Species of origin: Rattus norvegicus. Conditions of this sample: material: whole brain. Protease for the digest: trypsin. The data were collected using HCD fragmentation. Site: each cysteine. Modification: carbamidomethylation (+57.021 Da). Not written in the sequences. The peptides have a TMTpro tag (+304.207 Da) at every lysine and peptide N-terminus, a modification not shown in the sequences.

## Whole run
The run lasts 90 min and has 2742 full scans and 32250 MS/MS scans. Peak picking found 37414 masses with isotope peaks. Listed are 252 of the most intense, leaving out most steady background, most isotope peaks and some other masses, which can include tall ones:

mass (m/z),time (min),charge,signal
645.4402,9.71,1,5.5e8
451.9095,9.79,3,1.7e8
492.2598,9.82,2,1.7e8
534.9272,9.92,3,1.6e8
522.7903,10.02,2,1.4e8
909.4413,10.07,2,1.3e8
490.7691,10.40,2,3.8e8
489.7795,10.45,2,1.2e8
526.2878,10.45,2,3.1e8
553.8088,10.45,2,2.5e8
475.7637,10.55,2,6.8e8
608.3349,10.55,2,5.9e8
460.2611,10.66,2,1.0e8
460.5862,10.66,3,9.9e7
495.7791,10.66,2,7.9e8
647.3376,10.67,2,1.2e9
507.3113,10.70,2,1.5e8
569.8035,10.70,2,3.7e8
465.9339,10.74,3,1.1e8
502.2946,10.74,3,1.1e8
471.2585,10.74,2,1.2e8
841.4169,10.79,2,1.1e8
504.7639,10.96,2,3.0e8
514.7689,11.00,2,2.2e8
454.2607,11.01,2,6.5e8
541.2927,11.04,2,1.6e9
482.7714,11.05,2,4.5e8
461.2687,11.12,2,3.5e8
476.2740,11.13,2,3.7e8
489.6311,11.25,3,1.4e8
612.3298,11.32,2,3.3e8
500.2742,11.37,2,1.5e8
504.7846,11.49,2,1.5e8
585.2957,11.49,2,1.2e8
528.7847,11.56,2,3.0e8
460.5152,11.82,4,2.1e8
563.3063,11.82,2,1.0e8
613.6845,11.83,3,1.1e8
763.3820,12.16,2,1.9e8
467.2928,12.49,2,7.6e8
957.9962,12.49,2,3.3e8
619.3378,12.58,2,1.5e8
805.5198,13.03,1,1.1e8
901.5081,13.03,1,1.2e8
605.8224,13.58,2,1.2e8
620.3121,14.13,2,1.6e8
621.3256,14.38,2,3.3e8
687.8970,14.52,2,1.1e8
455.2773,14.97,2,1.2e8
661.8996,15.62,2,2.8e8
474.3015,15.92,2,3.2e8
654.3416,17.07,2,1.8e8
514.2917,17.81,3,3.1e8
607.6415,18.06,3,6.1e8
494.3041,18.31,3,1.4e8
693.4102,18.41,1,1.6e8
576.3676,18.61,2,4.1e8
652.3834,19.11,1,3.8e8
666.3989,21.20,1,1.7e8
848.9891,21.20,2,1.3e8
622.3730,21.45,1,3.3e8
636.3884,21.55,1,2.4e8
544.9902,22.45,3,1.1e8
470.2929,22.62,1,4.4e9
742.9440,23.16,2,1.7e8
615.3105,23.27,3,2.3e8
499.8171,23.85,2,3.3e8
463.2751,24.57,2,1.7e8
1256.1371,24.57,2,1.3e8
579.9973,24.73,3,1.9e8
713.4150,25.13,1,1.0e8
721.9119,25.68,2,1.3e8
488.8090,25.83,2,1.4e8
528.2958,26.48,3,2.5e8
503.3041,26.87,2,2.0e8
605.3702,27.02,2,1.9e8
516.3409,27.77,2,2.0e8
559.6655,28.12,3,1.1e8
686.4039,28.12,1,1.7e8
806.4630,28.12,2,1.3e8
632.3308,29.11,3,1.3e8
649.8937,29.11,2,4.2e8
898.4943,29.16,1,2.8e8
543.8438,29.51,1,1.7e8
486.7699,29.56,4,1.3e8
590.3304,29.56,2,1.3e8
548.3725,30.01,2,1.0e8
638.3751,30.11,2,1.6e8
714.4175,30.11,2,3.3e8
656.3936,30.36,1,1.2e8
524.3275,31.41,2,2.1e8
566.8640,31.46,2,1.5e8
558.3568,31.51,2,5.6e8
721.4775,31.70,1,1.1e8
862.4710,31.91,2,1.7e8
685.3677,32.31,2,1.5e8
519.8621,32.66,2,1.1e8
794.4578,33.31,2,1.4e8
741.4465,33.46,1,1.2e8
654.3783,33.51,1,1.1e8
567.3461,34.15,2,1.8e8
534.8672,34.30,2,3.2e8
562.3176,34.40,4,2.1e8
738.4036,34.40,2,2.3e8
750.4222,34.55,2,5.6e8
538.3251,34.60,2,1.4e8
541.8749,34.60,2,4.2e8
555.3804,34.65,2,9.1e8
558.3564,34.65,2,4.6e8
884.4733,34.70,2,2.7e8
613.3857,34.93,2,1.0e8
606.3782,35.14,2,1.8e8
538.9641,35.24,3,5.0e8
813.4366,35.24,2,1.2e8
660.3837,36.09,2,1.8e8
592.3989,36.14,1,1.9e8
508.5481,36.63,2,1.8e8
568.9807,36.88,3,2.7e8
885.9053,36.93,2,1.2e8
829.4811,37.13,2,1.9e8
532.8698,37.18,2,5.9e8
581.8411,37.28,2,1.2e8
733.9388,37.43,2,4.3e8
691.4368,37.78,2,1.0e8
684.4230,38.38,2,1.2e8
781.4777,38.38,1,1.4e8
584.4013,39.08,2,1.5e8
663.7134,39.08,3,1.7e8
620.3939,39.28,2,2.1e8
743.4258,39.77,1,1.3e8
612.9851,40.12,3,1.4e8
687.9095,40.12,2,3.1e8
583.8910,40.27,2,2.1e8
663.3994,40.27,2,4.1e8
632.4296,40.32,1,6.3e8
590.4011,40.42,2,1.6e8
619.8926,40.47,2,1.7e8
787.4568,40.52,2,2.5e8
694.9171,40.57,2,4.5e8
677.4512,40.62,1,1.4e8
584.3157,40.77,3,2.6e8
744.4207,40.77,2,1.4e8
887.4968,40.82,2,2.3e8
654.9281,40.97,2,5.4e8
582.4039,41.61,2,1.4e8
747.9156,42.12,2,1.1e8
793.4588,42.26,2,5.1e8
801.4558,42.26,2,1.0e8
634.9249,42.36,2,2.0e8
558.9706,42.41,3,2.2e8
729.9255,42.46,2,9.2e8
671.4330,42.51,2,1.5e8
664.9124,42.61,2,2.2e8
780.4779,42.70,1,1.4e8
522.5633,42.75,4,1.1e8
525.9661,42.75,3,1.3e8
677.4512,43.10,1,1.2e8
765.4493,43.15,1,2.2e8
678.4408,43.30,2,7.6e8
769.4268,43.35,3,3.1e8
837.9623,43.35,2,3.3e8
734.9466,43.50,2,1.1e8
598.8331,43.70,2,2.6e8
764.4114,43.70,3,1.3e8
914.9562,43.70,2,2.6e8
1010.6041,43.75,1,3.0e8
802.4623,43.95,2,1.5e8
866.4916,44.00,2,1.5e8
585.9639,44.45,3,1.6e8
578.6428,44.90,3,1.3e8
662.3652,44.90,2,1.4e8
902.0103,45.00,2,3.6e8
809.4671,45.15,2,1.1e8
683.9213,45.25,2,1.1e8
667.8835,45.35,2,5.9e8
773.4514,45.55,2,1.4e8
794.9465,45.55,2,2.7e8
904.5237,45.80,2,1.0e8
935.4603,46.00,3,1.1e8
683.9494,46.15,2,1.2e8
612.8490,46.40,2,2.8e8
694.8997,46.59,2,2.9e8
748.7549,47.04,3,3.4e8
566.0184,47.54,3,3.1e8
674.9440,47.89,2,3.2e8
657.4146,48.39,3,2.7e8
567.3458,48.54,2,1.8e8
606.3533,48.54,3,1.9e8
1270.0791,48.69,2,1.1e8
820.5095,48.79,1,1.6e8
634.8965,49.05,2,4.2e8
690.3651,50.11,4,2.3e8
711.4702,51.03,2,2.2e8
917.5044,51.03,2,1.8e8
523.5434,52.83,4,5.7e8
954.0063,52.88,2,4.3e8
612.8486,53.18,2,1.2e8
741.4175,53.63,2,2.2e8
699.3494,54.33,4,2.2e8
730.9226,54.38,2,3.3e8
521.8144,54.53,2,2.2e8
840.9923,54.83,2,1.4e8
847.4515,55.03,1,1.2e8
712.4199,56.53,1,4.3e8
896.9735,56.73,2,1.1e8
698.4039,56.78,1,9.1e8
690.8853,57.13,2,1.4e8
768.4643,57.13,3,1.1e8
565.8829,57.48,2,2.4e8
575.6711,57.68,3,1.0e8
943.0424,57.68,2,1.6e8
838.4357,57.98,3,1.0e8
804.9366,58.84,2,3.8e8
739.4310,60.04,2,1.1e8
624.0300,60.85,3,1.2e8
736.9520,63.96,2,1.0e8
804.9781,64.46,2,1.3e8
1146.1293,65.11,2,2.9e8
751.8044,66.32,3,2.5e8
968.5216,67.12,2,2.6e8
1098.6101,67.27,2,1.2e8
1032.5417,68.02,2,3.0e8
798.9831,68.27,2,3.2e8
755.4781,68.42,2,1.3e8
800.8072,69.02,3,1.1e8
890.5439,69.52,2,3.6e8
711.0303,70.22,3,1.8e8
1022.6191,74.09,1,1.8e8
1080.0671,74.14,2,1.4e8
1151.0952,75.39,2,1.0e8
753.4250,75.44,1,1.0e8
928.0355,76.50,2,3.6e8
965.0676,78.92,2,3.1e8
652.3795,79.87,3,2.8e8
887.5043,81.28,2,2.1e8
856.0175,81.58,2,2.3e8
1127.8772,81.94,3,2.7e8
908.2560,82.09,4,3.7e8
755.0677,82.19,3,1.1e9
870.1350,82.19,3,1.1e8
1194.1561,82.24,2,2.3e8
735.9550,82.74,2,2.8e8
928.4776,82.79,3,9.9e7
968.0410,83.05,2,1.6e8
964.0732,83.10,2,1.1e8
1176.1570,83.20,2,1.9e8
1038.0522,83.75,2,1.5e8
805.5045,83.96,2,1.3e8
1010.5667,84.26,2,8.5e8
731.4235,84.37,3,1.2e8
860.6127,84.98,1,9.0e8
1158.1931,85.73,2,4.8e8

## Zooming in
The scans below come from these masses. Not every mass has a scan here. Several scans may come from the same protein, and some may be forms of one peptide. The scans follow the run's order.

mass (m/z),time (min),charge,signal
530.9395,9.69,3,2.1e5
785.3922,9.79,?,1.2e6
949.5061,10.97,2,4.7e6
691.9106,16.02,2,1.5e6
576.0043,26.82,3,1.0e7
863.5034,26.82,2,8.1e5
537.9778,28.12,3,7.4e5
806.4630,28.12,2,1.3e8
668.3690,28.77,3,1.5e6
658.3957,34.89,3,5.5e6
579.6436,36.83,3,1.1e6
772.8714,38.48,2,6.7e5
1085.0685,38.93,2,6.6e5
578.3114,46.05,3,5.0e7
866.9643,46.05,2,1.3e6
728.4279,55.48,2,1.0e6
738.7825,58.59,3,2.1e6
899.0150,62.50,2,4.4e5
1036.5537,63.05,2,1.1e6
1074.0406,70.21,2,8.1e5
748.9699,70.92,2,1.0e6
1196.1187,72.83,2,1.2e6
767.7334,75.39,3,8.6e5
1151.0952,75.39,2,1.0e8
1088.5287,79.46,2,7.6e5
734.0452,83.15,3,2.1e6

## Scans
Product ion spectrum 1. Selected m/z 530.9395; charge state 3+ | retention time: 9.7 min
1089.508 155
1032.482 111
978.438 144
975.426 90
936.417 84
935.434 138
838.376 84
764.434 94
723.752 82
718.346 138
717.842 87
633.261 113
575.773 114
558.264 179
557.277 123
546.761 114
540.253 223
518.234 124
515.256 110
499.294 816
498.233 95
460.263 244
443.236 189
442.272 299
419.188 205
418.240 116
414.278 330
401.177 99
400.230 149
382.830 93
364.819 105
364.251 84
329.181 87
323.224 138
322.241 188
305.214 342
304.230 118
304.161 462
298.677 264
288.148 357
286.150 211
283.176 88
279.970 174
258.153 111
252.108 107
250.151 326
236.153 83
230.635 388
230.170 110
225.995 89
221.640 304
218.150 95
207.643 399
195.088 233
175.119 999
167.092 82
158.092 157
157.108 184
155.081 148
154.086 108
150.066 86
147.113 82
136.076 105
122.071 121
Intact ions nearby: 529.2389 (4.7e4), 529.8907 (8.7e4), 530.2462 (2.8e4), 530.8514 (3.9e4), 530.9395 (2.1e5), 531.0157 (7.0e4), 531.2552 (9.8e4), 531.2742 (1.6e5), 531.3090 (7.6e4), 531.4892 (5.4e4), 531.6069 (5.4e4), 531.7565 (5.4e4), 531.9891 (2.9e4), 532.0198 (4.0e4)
Fragment annotation:
155.081 int. GP
157.108 y1-H2O
158.092 y1-NH3
175.119 y1
221.640 b1(2+)
230.635 y3(2+)
250.151 b2(2+)
286.150 y2-H2O
288.148 y4(2+)
298.677 b3(2+)
304.161 y2
305.214 cleaved tag
401.177 int. DRE
414.278 a1
442.272 b1
443.236 y3-NH3
460.263 y3
498.233 y8(2+)
499.294 b2
518.234 int. PPAHD
546.761 y9(2+)
557.277 y4-H2O
558.264 y4-NH3
633.261 int. PPAHDD
764.434 b5
978.438 y8-NH3
Call: HGPPAHDDRER
Estimated probability: 0.99
From: Voltage-dependent P/Q-type calcium channel subunit alpha-1A (Cacna1a, P54282)

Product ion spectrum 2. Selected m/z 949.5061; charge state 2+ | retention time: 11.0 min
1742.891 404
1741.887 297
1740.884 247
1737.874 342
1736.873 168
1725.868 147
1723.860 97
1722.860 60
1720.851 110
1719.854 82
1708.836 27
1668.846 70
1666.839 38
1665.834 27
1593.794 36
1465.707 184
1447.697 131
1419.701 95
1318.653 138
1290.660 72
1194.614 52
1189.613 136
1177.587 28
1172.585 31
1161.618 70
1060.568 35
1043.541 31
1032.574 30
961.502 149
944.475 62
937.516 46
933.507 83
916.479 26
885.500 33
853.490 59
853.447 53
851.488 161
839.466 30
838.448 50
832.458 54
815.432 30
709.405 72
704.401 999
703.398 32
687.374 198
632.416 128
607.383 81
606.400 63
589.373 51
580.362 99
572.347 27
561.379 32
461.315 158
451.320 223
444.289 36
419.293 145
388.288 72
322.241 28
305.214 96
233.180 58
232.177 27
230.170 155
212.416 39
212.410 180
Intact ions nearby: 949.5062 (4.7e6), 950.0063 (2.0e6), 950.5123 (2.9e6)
Fragment annotation:
305.214 cleaved tag
451.320 y1
461.315 b1
561.379 a2
572.347 b2-NH3
580.362 y2
589.373 b2
687.374 b3-NH3
704.401 b3
709.405 y3
815.432 b4-NH3
832.458 b4
838.448 y4
933.507 a5
937.516 y5
944.475 b5-NH3
961.502 b5
1032.574 a6
1043.541 b6-NH3
1060.568 b6
1161.618 a7
1172.585 b7-NH3
1177.587 y7-NH3
1189.613 b7
1194.614 y7
1290.660 a8
1318.653 b8
1419.701 y9-H2O
1447.697 b9
Call: RQDQEVEEEK
Estimated probability: 0.99
From: Tubulin-specific chaperone C (Tbcc, M0R7S2)

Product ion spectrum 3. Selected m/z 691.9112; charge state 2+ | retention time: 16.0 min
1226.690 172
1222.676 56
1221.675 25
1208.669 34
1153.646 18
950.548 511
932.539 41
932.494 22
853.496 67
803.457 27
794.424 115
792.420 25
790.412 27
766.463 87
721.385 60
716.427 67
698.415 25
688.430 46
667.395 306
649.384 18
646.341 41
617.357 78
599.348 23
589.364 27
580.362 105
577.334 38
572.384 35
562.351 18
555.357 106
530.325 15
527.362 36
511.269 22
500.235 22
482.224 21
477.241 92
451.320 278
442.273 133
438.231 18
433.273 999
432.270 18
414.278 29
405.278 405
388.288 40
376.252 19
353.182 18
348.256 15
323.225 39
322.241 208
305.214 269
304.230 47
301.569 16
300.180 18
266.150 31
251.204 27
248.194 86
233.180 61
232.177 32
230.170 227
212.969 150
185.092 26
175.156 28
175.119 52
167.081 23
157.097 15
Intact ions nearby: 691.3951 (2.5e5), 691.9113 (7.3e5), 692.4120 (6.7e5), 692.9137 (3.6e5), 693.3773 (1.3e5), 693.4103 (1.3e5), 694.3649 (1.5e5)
Fragment annotation:
157.097 int. PS-CO
167.081 int. PS-H2O
185.092 int. PS
305.214 cleaved tag
405.278 a1
433.273 b1
451.320 y1
500.235 int. PSVSE
530.325 b2
562.351 y2-H2O
580.362 y2
589.364 a3
599.348 b3-H2O
617.357 b3
649.384 y3-H2O
667.395 y3
688.430 a4
698.415 b4-H2O
716.427 b4
766.463 y4
803.457 b5
853.496 y5
932.494 b6
932.539 y6-H2O
950.548 y6
Call: QPSVSEK
Estimated probability: 0.99
From: Kinesin-like protein KIF21A (Kif21a, D3ZCG2)

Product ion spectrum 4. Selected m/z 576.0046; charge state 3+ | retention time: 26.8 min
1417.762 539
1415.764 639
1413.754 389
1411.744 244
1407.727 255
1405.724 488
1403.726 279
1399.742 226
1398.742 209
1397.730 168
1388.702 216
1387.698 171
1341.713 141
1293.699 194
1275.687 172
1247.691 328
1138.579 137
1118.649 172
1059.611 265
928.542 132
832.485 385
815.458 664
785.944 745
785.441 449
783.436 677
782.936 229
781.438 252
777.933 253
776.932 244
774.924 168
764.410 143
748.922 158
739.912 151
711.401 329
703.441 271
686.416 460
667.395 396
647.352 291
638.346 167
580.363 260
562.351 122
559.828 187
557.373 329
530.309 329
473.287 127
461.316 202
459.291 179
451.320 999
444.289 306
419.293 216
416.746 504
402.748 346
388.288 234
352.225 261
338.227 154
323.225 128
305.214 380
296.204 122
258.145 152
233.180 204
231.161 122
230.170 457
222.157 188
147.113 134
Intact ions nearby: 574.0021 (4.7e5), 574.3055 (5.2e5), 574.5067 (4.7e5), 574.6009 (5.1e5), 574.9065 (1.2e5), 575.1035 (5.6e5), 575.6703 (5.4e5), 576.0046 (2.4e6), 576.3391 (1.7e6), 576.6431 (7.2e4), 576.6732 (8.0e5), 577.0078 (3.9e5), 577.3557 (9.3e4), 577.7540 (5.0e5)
Fragment annotation:
231.161 b1(2+)
305.214 cleaved tag
352.225 b3(2+)
416.746 b4(2+)
451.320 y1
461.316 b1
473.287 b5(2+)
530.309 b6(2+)
557.373 b2-NH3
562.351 y2-H2O
580.363 y2
638.346 b8(2+)
667.395 y3
686.416 b3-NH3
703.441 b3
764.410 y4-NH3
781.438 y4
815.458 b4-NH3
832.485 b4
928.542 b5-NH3
1059.611 b6
1247.691 y8-H2O
1275.687 b8
Call: RLEELNSEK
Estimated probability: 0.99
From: Glycogen debranching enzyme (Agl, A6HVA9)

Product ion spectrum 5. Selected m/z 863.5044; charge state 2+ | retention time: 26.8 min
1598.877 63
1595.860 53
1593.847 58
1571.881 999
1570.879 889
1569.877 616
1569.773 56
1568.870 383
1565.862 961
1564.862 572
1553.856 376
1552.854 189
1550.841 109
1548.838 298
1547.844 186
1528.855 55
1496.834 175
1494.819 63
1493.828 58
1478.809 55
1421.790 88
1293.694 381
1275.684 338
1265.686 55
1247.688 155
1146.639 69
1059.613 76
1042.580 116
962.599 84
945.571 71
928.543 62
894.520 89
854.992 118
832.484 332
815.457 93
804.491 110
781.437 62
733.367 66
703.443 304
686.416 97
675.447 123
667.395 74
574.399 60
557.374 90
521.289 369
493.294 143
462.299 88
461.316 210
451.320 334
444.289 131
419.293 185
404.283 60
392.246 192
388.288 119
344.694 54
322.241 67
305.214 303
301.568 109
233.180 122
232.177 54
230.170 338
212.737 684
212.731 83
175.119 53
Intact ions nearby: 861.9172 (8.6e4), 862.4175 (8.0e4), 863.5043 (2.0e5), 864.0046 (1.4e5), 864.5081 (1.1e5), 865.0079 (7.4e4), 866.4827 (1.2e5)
Same neutral mass as scan 4, at another charge and at about the same time. The peaks in common include that scan's b1, b3, b4, b6, b8, y1, y3 and y4.
Fragment annotation:
305.214 cleaved tag
451.320 y1
461.316 b1
557.374 b2-NH3
574.399 b2
667.395 y3
675.447 a3
686.416 b3-NH3
703.443 b3
781.437 y4
804.491 a4
815.457 b4-NH3
832.484 b4
854.992 parent-NH3(2+)
894.520 y5
928.543 b5-NH3
945.571 b5
1042.580 b6-NH3
1059.613 b6
1146.639 b7
1247.688 y8-H2O
1265.686 y8
1275.684 b8
Call: RLEELNSEK
Estimated probability: 0.99
From: Glycogen debranching enzyme (Agl, A6HVA9)

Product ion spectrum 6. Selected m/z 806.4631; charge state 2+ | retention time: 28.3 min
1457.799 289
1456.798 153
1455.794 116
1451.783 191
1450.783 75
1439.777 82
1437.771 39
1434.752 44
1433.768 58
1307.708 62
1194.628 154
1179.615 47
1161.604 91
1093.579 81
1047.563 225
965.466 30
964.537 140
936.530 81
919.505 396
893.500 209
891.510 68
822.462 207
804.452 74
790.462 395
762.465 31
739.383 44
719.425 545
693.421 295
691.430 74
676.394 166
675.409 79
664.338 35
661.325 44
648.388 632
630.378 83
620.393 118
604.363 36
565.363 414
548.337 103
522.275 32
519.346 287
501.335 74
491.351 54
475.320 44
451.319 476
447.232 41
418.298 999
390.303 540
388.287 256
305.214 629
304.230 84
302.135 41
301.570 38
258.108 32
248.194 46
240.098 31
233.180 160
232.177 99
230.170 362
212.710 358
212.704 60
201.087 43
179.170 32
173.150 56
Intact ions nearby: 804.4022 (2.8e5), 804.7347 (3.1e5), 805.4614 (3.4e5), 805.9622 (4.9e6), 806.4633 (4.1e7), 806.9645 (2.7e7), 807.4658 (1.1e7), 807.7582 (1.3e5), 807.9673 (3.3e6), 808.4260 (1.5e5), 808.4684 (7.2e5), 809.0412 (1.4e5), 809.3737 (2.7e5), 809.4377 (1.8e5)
Fragment annotation:
201.087 int. EA
240.098 int. EQ-H2O
258.108 int. EQ
302.135 int. TEA
305.214 cleaved tag
390.303 a1
418.298 b1
451.319 y1
491.351 a2
501.335 b2-H2O
519.346 b2
548.337 y2-NH3
565.363 y2
620.393 a3
630.378 b3-H2O
648.388 b3
675.409 y3-H2O
676.394 y3-NH3
691.430 a4
693.421 y3
719.425 b4
762.465 a5
790.462 b5
804.452 y4-H2O
822.462 y4
891.510 a6
893.500 y5
919.505 b6
964.537 y6
1047.563 b7
1093.579 y7
1161.604 b8
1194.628 y8
Call: LTEAAEQNK
Estimated probability: 0.99
From: Neurofilament medium polypeptide (Nefm, P12839)

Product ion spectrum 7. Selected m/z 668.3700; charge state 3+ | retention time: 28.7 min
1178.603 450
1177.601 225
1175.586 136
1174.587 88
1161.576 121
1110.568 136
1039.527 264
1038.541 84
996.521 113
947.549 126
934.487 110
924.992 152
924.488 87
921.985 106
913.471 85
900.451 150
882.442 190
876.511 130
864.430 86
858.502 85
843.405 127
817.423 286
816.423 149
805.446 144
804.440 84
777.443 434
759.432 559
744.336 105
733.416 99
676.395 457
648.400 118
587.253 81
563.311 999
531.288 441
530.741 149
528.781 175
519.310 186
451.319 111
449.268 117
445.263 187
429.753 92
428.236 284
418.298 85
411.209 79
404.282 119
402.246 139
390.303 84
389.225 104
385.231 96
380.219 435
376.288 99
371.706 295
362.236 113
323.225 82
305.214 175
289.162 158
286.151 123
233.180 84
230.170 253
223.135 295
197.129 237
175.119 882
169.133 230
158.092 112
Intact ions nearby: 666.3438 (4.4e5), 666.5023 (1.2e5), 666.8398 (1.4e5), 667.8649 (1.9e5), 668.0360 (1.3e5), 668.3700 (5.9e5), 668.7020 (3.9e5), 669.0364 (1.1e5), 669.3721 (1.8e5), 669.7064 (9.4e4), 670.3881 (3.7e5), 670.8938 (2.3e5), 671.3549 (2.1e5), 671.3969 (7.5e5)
Fragment annotation:
158.092 y1-NH3
169.133 int. PV-CO
175.119 y1
197.129 int. PV
223.135 y3(2+)
305.214 cleaved tag
362.236 b1
428.236 y3-NH3
445.263 y3
449.268 b2
528.781 y9(2+)
563.311 b3
648.400 a4
676.395 b4
744.336 y6-NH3
759.432 b5-H2O
777.443 b5
843.405 y7-NH3
858.502 b6-H2O
876.511 b6
947.549 b7
1038.541 y9-H2O
1039.527 y9-NH3
1110.568 y10-NH3
Call: GSNLTVAPVVNSDNRR
Estimated probability: 0.99
From: Rho GTPase-activating protein 21 (Arhgap21, A0A8I6GDA1)

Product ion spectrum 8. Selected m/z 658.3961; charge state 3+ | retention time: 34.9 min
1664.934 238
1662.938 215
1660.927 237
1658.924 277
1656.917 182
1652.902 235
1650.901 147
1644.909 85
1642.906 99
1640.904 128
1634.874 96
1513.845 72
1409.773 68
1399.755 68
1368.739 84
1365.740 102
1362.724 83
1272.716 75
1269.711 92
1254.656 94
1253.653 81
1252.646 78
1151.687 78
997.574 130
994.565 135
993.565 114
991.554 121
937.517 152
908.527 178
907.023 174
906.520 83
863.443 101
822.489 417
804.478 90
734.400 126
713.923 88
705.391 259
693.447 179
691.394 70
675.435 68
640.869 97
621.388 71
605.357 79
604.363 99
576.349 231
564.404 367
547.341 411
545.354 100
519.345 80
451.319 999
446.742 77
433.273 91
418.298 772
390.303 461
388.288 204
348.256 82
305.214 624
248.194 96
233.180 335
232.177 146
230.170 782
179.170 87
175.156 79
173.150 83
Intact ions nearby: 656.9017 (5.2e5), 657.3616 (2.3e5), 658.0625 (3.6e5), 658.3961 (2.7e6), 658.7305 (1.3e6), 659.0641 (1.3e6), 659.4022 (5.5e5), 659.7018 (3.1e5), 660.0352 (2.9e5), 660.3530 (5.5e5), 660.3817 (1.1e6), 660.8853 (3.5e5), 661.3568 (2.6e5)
Fragment annotation:
305.214 cleaved tag
390.303 a1
418.298 b1
451.319 y1
519.345 a2
547.341 b2
564.404 y2
576.349 b5(2+)
604.363 b3
605.357 int. GKD
640.869 b6(2+)
675.435 y3-H2O
693.447 y3
705.391 b7(2+)
713.923 y7(2+)
734.400 int. EGKD
804.478 y4-H2O
822.489 y4
937.517 y5
1151.687 b5
1409.773 b7
Call: IEGKDEEIK
Estimated probability: 0.99
From: Leucine zipper protein 1 (Luzp1, Q9ESV1)

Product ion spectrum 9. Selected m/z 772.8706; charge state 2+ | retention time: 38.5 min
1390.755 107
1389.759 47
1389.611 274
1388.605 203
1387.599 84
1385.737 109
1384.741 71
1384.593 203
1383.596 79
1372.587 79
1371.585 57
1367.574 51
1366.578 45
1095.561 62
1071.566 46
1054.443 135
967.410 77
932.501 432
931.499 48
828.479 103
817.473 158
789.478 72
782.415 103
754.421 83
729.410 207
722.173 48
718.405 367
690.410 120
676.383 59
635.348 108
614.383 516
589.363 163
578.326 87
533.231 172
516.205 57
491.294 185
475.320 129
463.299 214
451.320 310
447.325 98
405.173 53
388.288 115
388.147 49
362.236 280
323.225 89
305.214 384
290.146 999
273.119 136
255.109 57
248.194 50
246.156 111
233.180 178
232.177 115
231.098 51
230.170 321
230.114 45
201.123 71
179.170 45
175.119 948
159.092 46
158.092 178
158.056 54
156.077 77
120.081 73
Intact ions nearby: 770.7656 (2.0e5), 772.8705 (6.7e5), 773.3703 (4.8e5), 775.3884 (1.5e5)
Fragment annotation:
120.081 imm. F
158.092 y1-NH3
159.092 imm. W
175.119 y1
273.119 y2-NH3
290.146 y2
305.214 cleaved tag
388.147 y3-NH3
405.173 y3
463.299 a1
491.294 b1
516.205 y4-NH3
533.231 y4
578.326 b2
635.348 b3
754.421 a4
782.415 b4
967.410 y8
1054.443 y9
Call: WSGFTEQDDR
Estimated probability: 0.99
From: Rho GTPase-activating protein 21 (Arhgap21, A0A8I6GDA1)

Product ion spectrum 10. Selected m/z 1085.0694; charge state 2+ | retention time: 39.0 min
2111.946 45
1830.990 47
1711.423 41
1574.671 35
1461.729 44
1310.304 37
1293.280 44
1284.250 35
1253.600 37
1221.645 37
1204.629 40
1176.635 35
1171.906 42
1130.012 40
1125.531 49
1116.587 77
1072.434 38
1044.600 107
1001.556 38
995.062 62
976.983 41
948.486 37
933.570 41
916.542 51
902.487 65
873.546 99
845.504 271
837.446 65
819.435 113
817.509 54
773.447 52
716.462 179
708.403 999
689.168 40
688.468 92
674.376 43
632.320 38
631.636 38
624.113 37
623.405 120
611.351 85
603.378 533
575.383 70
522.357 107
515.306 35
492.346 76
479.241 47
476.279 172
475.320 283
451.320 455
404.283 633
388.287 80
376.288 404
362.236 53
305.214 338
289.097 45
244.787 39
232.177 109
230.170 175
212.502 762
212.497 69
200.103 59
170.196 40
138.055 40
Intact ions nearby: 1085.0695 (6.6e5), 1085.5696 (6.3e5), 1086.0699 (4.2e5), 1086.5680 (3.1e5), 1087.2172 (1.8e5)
Fragment annotation:
200.103 int. AQ
289.097 int. QC
305.214 cleaved tag
376.288 a1
404.283 b1
451.320 y1
475.320 b2
575.383 a3
603.378 b3
611.351 y2
688.468 a4
708.403 y3
716.462 b4
817.509 a5
819.435 y4-H2O
837.446 y4
845.504 b5
916.542 b6
948.486 y5-NH3
1044.600 b7
1125.531 y6
1176.635 a8
1204.629 b8
1253.600 y7
1461.729 b10
Call: VAQLEAQCQEPCK
Estimated probability: 0.99
From: Fibrinogen gamma chain (Fgg, P02680)

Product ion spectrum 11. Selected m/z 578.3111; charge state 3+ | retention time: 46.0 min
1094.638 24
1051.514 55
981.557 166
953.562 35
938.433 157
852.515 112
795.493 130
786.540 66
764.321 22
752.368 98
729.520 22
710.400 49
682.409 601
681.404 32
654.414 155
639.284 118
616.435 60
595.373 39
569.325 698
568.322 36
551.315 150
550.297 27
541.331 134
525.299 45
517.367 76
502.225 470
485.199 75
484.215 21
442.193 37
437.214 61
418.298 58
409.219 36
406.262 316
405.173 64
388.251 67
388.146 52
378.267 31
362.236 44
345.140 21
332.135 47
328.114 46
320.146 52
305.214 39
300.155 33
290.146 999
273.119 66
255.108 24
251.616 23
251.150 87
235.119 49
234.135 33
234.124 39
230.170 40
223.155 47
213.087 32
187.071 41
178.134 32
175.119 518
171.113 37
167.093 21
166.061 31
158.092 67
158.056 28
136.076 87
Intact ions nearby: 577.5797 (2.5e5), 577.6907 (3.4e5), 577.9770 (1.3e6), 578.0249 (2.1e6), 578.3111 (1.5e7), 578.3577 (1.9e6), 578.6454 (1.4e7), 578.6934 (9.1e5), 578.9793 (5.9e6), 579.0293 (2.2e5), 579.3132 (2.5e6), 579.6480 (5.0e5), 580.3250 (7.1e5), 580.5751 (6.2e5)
Fragment annotation:
136.076 imm. Y
158.092 y1-NH3
171.113 int. IG
175.119 y1
187.071 int. GE
213.087 int. PD
223.155 int. LH-CO
235.119 int. HP
251.150 int. LH
251.616 y4(2+)
273.119 y2-NH3
290.146 y2
300.155 int. IGE
305.214 cleaved tag
320.146 y5(2+)
328.114 int. PDD
378.267 a1
388.146 y3-NH3
405.173 y3
406.262 b1
437.214 int. GELH
484.215 y4-H2O
485.199 y4-NH3
502.225 y4
541.331 a2
551.315 b2-H2O
569.325 b2
639.284 y5
654.414 a3
682.409 b3
752.368 y6
795.493 b4
852.515 b5
938.433 y8
953.562 a6
981.557 b6
1051.514 y9
1094.638 b7
Call: TYIIGELHPDDR
Estimated probability: 0.99
From: Cytochrome b5 (Cyb5a, P00173)

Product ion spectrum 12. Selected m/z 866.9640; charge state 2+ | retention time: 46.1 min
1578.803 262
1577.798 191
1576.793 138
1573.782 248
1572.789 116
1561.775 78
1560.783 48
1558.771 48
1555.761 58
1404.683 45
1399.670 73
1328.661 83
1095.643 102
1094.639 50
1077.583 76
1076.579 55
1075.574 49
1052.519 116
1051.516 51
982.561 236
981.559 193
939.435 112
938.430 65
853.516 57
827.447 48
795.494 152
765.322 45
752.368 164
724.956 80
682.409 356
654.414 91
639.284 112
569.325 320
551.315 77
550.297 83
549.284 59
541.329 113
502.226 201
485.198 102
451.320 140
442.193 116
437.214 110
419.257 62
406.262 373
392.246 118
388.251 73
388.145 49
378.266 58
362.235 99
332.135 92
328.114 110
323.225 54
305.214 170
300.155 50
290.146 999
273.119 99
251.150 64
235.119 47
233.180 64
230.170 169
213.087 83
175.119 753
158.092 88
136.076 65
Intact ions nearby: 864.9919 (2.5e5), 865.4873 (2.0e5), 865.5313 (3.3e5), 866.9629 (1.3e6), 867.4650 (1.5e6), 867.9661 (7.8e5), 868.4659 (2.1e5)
The same neutral mass as scan 11, in a different charge state and at about the same time. Recurring here: scan 11's b7, y1, y2, y4, y5, y6, y8 and y9.
Fragment annotation:
136.076 imm. Y
158.092 y1-NH3
175.119 y1
213.087 int. PD
235.119 int. HP
251.150 int. LH
273.119 y2-NH3
290.146 y2
300.155 int. IGE
305.214 cleaved tag
328.114 int. PDD
378.266 a1
388.145 y3-NH3
406.262 b1
437.214 int. GELH
485.198 y4-NH3
502.226 y4
541.329 a2
551.315 b2-H2O
569.325 b2
639.284 y5
654.414 a3
682.409 b3
752.368 y6
795.494 b4
938.430 y8
981.559 b6
982.561 b6 M+1
1051.516 y9
1094.639 b7
Call: TYIIGELHPDDR
Estimated probability: 0.99
From: Cytochrome b5 (Cyb5a, P00173)

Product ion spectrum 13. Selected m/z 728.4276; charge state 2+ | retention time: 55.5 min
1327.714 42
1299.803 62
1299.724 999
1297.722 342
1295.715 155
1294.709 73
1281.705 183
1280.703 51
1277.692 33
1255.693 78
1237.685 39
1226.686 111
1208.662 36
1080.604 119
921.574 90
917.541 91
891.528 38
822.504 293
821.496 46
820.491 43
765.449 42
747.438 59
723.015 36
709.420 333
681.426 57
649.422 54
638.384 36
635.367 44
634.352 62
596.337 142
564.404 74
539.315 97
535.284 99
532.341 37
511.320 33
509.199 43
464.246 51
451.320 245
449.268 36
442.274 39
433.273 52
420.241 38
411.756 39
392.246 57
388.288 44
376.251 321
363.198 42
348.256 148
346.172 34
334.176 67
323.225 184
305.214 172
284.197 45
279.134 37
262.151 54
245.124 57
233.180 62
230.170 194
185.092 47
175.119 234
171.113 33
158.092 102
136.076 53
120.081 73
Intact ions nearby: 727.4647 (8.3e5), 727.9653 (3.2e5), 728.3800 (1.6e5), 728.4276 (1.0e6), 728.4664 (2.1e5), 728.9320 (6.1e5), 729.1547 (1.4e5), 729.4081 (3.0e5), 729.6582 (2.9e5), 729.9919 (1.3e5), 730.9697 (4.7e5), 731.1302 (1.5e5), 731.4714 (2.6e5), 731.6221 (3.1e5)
Fragment annotation:
136.076 imm. Y
158.092 y1-NH3
175.119 y1
245.124 y2-NH3
262.151 y2
284.197 int. GLL
305.214 cleaved tag
334.176 int. YGL
346.172 y3-NH3
348.256 a1
363.198 y3
376.251 b1
464.246 y4
511.320 a2
535.284 y5
539.315 b2
596.337 b3
634.352 y6
681.426 a4
709.420 b4
747.438 y7
822.504 b5
917.541 y9
921.574 b6
1080.604 y10
Call: AYGLLVATTSR
Estimated probability: 0.99
From: Neurexin-3 (Nrxn3, Q07310)

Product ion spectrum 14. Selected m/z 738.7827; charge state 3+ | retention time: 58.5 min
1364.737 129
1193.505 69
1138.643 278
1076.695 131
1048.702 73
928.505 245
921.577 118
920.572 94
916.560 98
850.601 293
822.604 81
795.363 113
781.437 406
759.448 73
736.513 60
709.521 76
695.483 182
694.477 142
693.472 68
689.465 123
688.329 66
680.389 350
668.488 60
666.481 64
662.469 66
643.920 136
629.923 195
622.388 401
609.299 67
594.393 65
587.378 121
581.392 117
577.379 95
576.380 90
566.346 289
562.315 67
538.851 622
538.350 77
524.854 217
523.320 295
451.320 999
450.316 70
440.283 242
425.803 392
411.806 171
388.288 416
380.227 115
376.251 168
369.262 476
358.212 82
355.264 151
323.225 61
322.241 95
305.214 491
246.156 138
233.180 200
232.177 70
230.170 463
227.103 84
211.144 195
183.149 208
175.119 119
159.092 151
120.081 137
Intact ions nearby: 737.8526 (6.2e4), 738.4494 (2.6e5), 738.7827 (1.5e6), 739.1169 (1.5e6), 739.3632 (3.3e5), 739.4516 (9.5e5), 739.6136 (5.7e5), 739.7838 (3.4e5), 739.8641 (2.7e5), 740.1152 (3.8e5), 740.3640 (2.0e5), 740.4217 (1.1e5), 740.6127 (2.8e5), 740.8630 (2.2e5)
Fragment annotation:
120.081 imm. F
183.149 int. LP-CO
211.144 int. LP
227.103 int. PE
305.214 cleaved tag
358.212 int. PLF
369.262 b1(2+)
425.803 b2(2+)
451.320 y1
538.851 b4(2+)
566.346 y2
587.378 b5(2+)
643.920 b6(2+)
680.389 y3
688.329 int. PLFTND
709.521 a1
781.437 y4
822.604 a2
850.601 b2
928.505 y5
1048.702 a4
1076.695 b4
1138.643 y7
1364.737 y9
Call: KLPEPLFTNDK
Estimated probability: 0.99
From: Rho GTPase-activating protein 21 (Arhgap21, A0A8I6GDA1)

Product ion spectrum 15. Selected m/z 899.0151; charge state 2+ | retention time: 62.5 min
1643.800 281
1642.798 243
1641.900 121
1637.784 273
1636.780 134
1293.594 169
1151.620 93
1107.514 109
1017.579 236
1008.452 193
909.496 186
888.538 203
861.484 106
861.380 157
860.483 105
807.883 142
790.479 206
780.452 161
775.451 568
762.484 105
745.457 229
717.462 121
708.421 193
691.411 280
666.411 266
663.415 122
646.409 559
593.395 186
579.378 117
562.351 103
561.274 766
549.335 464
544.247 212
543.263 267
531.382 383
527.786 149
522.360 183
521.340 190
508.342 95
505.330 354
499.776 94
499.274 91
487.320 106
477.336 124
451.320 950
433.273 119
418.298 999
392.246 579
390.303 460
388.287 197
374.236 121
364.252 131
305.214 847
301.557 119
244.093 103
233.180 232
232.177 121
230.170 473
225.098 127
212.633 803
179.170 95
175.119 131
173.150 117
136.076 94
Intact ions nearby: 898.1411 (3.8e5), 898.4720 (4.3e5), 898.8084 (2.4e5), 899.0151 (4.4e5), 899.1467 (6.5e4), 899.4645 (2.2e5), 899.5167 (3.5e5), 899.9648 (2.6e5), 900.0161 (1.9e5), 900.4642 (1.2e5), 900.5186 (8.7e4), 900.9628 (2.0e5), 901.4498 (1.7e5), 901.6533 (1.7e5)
Fragment annotation:
305.214 cleaved tag
390.303 a1
418.298 b1
451.320 y1
531.382 b2
562.351 y2-NH3
579.378 y2
646.409 b3
666.411 y3
775.451 b4
780.452 y4
888.538 b5
909.496 y5
1017.579 b6
1151.620 y7
Call: LIDELENSQK
Estimated probability: 0.99
From: Kinesin-like protein KIF21A (Kif21a, D3ZCG2)

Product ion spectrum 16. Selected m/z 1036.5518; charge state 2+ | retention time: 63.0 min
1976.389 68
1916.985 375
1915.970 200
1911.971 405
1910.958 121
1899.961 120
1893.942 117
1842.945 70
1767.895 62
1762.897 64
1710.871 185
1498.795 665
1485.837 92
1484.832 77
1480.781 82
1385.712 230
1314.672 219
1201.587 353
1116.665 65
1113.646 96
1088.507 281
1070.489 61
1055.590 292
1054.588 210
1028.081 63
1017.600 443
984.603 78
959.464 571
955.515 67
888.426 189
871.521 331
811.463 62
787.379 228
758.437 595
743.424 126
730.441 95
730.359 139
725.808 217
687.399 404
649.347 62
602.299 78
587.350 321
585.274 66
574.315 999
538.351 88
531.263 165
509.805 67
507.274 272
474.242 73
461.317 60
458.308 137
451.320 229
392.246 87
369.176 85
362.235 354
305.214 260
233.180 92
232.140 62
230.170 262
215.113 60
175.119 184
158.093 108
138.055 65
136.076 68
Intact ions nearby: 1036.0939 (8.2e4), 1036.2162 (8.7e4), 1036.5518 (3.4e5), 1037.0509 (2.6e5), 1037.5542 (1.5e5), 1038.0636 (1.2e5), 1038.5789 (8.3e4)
Fragment annotation:
158.093 y1-NH3
175.119 y1
215.113 y2-NH3
232.140 y2
305.214 cleaved tag
362.235 b1
474.242 y6
531.263 y7
574.315 b3
585.274 y8-NH3
602.299 y8
687.399 b4
730.359 y10
730.441 a5
758.437 b5
787.379 y11
871.521 b6
888.426 y12
959.464 y13
984.603 b7
1070.489 y14-H2O
1088.507 y14
1113.646 b8
1201.587 y15
1314.672 y16
1385.712 y17
1480.781 y18-H2O
1498.795 y18
1710.871 y20
Call: GPDLALLEATGGAAGGGGAGR
Estimated probability: 0.99
From: PDIP1 (Kctd13, A6I9J0)

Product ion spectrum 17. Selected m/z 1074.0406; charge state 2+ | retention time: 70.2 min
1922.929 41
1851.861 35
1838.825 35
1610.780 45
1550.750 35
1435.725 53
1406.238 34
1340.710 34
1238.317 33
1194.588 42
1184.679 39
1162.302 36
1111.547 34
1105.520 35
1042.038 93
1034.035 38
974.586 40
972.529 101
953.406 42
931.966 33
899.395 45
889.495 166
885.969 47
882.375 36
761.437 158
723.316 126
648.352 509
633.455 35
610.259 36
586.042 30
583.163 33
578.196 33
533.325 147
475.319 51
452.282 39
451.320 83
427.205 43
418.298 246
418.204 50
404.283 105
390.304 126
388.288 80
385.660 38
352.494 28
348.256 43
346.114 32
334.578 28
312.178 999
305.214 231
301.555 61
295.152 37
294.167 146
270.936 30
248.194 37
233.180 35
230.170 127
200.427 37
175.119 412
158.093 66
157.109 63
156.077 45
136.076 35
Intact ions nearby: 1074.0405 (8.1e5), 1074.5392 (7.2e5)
Fragment annotation:
157.109 y1-H2O
158.093 y1-NH3
175.119 y1
294.167 y2-H2O
295.152 y2-NH3
305.214 cleaved tag
312.178 y2
390.304 a1
418.298 b1
427.205 y3
533.325 b2
648.352 b3
761.437 b4
882.375 y7-NH3
889.495 b5
899.395 y7
972.529 b6-CH4SO
1042.038 parent-CH4SO(2+)
1111.547 y9
1184.679 b8-CH4SO
1194.588 y10-CH4SO
1435.725 y12-CH4SO
1550.750 y13-CH4SO
Call: IDDLQM(ox)VLNQTEDHR
Estimated probability: 0.99
From: V-type proton ATPase 116 kDa subunit a 1 (Atp6v0a1, P25286)

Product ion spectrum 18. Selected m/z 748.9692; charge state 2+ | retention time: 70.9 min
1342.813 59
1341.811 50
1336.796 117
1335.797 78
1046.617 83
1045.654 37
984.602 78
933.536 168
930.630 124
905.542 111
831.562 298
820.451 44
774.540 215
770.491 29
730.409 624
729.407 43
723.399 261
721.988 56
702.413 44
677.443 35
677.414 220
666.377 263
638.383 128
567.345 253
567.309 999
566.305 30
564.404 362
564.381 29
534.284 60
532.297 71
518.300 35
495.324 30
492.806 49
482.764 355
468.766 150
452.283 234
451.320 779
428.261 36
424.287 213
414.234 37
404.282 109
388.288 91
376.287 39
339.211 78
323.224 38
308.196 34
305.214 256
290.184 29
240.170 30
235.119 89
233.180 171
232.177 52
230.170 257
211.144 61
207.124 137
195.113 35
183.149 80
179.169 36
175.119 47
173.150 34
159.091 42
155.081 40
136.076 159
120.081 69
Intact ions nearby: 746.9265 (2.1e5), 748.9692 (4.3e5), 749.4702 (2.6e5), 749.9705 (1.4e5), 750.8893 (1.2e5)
Fragment annotation:
120.081 imm. F
155.081 int. GP
183.149 int. PI-CO
211.144 int. PI
305.214 cleaved tag
424.287 a1
451.320 y1
452.283 b1
564.404 y2
567.309 b2
638.383 a3
666.377 b3
723.399 b4
774.540 y4
820.451 b5
831.562 y5
905.542 a6
930.630 y6
933.536 b6
1045.654 y7
1046.617 b7
Call: FDVGPILK
Estimated probability: 0.99
From: Methionyl-tRNA formyltransferase, mitochondrial (Mtfmt, Q5I0C5)

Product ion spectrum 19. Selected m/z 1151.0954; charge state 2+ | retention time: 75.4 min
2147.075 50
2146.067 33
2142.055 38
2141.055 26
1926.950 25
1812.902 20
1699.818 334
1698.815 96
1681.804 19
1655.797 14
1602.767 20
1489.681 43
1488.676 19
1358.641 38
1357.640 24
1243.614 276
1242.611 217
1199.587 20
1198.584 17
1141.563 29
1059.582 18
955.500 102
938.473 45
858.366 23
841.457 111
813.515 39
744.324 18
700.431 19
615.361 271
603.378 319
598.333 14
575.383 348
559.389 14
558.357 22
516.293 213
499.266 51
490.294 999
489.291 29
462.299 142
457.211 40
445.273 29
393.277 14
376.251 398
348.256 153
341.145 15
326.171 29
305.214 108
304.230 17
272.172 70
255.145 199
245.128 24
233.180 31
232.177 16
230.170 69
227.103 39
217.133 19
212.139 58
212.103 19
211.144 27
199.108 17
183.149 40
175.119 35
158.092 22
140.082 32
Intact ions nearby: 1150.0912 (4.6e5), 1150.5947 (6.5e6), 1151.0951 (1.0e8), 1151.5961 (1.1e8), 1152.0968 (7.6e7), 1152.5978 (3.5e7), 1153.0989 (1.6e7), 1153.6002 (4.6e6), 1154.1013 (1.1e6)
Fragment annotation:
158.092 y1-NH3
175.119 y1
183.149 int. IP-CO
199.108 int. PE-CO
211.144 int. IP
212.103 int. NP
217.133 int. PF-CO
227.103 int. PE
245.128 int. PF
255.145 y2-NH3
272.172 y2
305.214 cleaved tag
326.171 int. PEV
341.145 int. ENP
348.256 a1
376.251 b1
457.211 int. PIMD
462.299 a2
490.294 b2
499.266 y4-NH3
516.293 y4
575.383 a3
598.333 y5-NH3
603.378 b3
615.361 y5
700.431 b4
813.515 b5
841.457 y7
938.473 y8-NH3
955.500 y8
1059.582 b7
1141.563 y10
1242.611 y11
1243.614 y11 M+1
1357.640 y12
1358.641 y12 M+1
1488.676 y13
1698.815 y15
Call: ANIPIMDTGENPEVPFPR
Estimated probability: 0.99
From: V-type proton ATPase 116 kDa subunit a 1 (Atp6v0a1, P25286)

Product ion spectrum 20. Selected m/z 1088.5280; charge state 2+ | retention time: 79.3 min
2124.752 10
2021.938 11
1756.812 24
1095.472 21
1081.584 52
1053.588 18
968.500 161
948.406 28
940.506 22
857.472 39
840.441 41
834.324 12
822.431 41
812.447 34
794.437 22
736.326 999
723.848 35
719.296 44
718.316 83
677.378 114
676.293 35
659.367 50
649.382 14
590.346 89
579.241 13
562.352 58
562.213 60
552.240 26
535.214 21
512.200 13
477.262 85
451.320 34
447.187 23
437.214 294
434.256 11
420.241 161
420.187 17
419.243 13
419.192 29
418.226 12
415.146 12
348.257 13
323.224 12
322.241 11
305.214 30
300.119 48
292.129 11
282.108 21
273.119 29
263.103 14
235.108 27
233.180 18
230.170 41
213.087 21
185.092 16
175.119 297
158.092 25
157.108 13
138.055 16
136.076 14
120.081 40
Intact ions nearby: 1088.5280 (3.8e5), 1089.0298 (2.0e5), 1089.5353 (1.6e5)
Fragment annotation:
120.081 imm. F
136.076 imm. Y
157.108 y1-H2O
158.092 y1-NH3
175.119 y1
185.092 int. PS
213.087 int. PD
235.108 int. DF-CO
263.103 int. DF
273.119 y2-NH3
282.108 int. DPS-H2O
292.129 int. YQ
300.119 int. DPS
305.214 cleaved tag
415.146 int. DPSD
420.187 y3-NH3
420.241 b1
437.214 y3
447.187 int. PSDF
477.262 b2
512.200 int. PDPSD
535.214 y4-NH3
552.240 y4
562.213 int. PSDFD
562.352 a3
590.346 b3
649.382 a4
659.367 b4-H2O
677.378 b4
718.316 y6-H2O
719.296 y6-NH3
736.326 y6
812.447 a5
822.431 b5-H2O
834.324 y7-NH3
840.441 b5
940.506 a6
948.406 y8
968.500 b6
1053.588 a7
1081.584 b7
1095.472 y9
1756.812 y15
Call: DGLSYQIFPDPSDFDR
Estimated probability: 0.99
From: Protein LBH (Lbh, A0ABK0LJW8)

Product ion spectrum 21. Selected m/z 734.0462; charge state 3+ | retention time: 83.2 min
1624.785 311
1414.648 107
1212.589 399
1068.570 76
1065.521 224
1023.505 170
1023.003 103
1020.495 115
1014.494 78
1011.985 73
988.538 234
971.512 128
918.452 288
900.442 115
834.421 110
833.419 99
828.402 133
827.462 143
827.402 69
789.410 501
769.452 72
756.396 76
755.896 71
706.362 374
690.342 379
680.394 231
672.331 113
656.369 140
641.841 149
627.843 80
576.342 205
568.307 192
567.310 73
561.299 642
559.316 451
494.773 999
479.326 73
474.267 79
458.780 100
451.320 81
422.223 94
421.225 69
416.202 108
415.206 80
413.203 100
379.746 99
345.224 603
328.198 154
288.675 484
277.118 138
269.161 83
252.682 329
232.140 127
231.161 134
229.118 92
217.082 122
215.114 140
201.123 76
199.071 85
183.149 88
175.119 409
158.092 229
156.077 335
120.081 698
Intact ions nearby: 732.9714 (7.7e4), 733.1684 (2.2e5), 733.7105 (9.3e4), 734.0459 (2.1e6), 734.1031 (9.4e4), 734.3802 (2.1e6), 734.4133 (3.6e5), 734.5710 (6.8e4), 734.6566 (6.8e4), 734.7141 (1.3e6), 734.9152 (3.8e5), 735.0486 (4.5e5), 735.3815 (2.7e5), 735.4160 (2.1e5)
Fragment annotation:
120.081 imm. F
158.092 y1-NH3
175.119 y1
199.071 int. ES-H2O
201.123 int. LS
215.114 y2-NH3
217.082 int. ES
229.118 int. EV
231.161 b1(2+)
232.140 y2
277.118 int. FE
288.675 b2(2+)
328.198 y3-NH3
345.224 y3
413.203 int. DPLS
474.267 y4
494.773 b6(2+)
559.316 b2-NH3
561.299 y5
568.307 b7(2+)
576.342 b2
641.841 b8(2+)
656.369 b3-NH3
672.331 y6-H2O
690.342 y6
706.362 b9(2+)
755.896 b10(2+)
756.396 b10(2+) M+1
769.452 b4-NH3
789.410 y7
900.442 y8-H2O
918.452 y8
971.512 b6-NH3
988.538 b6
1065.521 y9
1212.589 y10
1414.648 y12
1624.785 y14
Call: RDPLSDFFEVESELGR
Estimated probability: 0.99
From: Calcium/calmodulin-dependent protein kinase type IV (Camk4, P13234)

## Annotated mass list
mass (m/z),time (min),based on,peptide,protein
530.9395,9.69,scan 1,HGPPAHDDRER,Cacna1a
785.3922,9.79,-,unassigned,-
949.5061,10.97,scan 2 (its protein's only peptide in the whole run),RQDQEVEEEK,Tbcc (rests on one peptide)
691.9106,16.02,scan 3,QPSVSEK,Kif21a
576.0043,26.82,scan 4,RLEELNSEK,Agl
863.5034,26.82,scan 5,RLEELNSEK,Agl
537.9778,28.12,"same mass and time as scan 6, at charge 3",LTEAAEQNK,Nefm
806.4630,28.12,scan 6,LTEAAEQNK,Nefm
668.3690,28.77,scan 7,GSNLTVAPVVNSDNRR,Arhgap21
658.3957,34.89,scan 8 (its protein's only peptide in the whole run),IEGKDEEIK,Luzp1 (rests on one peptide)
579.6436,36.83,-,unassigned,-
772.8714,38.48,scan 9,WSGFTEQDDR,Arhgap21
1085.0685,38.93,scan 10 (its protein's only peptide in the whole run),VAQLEAQCQEPCK,Fgg (rests on one peptide)
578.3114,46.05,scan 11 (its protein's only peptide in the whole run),TYIIGELHPDDR,Cyb5a (rests on one peptide)
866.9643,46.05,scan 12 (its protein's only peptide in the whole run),TYIIGELHPDDR,Cyb5a (rests on one peptide)
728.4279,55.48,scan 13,AYGLLVATTSR,Nrxn3
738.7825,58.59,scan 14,KLPEPLFTNDK,Arhgap21
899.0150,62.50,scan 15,LIDELENSQK,Kif21a
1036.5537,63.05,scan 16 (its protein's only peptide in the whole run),GPDLALLEATGGAAGGGGAGR,Kctd13 (rests on one peptide)
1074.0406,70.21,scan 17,IDDLQM(ox)VLNQTEDHR,Atp6v0a1
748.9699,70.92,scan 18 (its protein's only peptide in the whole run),FDVGPILK,Mtfmt (rests on one peptide)
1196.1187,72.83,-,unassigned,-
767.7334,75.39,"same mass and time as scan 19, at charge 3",ANIPIMDTGENPEVPFPR,Atp6v0a1
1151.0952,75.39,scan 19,ANIPIMDTGENPEVPFPR,Atp6v0a1
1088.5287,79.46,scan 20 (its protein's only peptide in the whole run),DGLSYQIFPDPSDFDR,Lbh (rests on one peptide)
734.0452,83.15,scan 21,RDPLSDFFEVESELGR,Camk4

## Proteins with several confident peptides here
- Scans 3 and 15: 2 peptides of Kinesin-like protein KIF21A (Kif21a, D3ZCG2). These scans cover residues 662-671 and 1229-1235 of its 1672 residues.
- Scans 7, 9 and 14: 3 peptides of Rho GTPase-activating protein 21 (Arhgap21, A0A8I6GDA1). These scans cover residues 531-540, 558-573 and 1261-1271 of its 1981 residues.
- Scans 17 and 19: 2 peptides of V-type proton ATPase 116 kDa subunit a 1 (Atp6v0a1, P25286). These scans cover residues 75-92 and 265-279 of its 838 residues.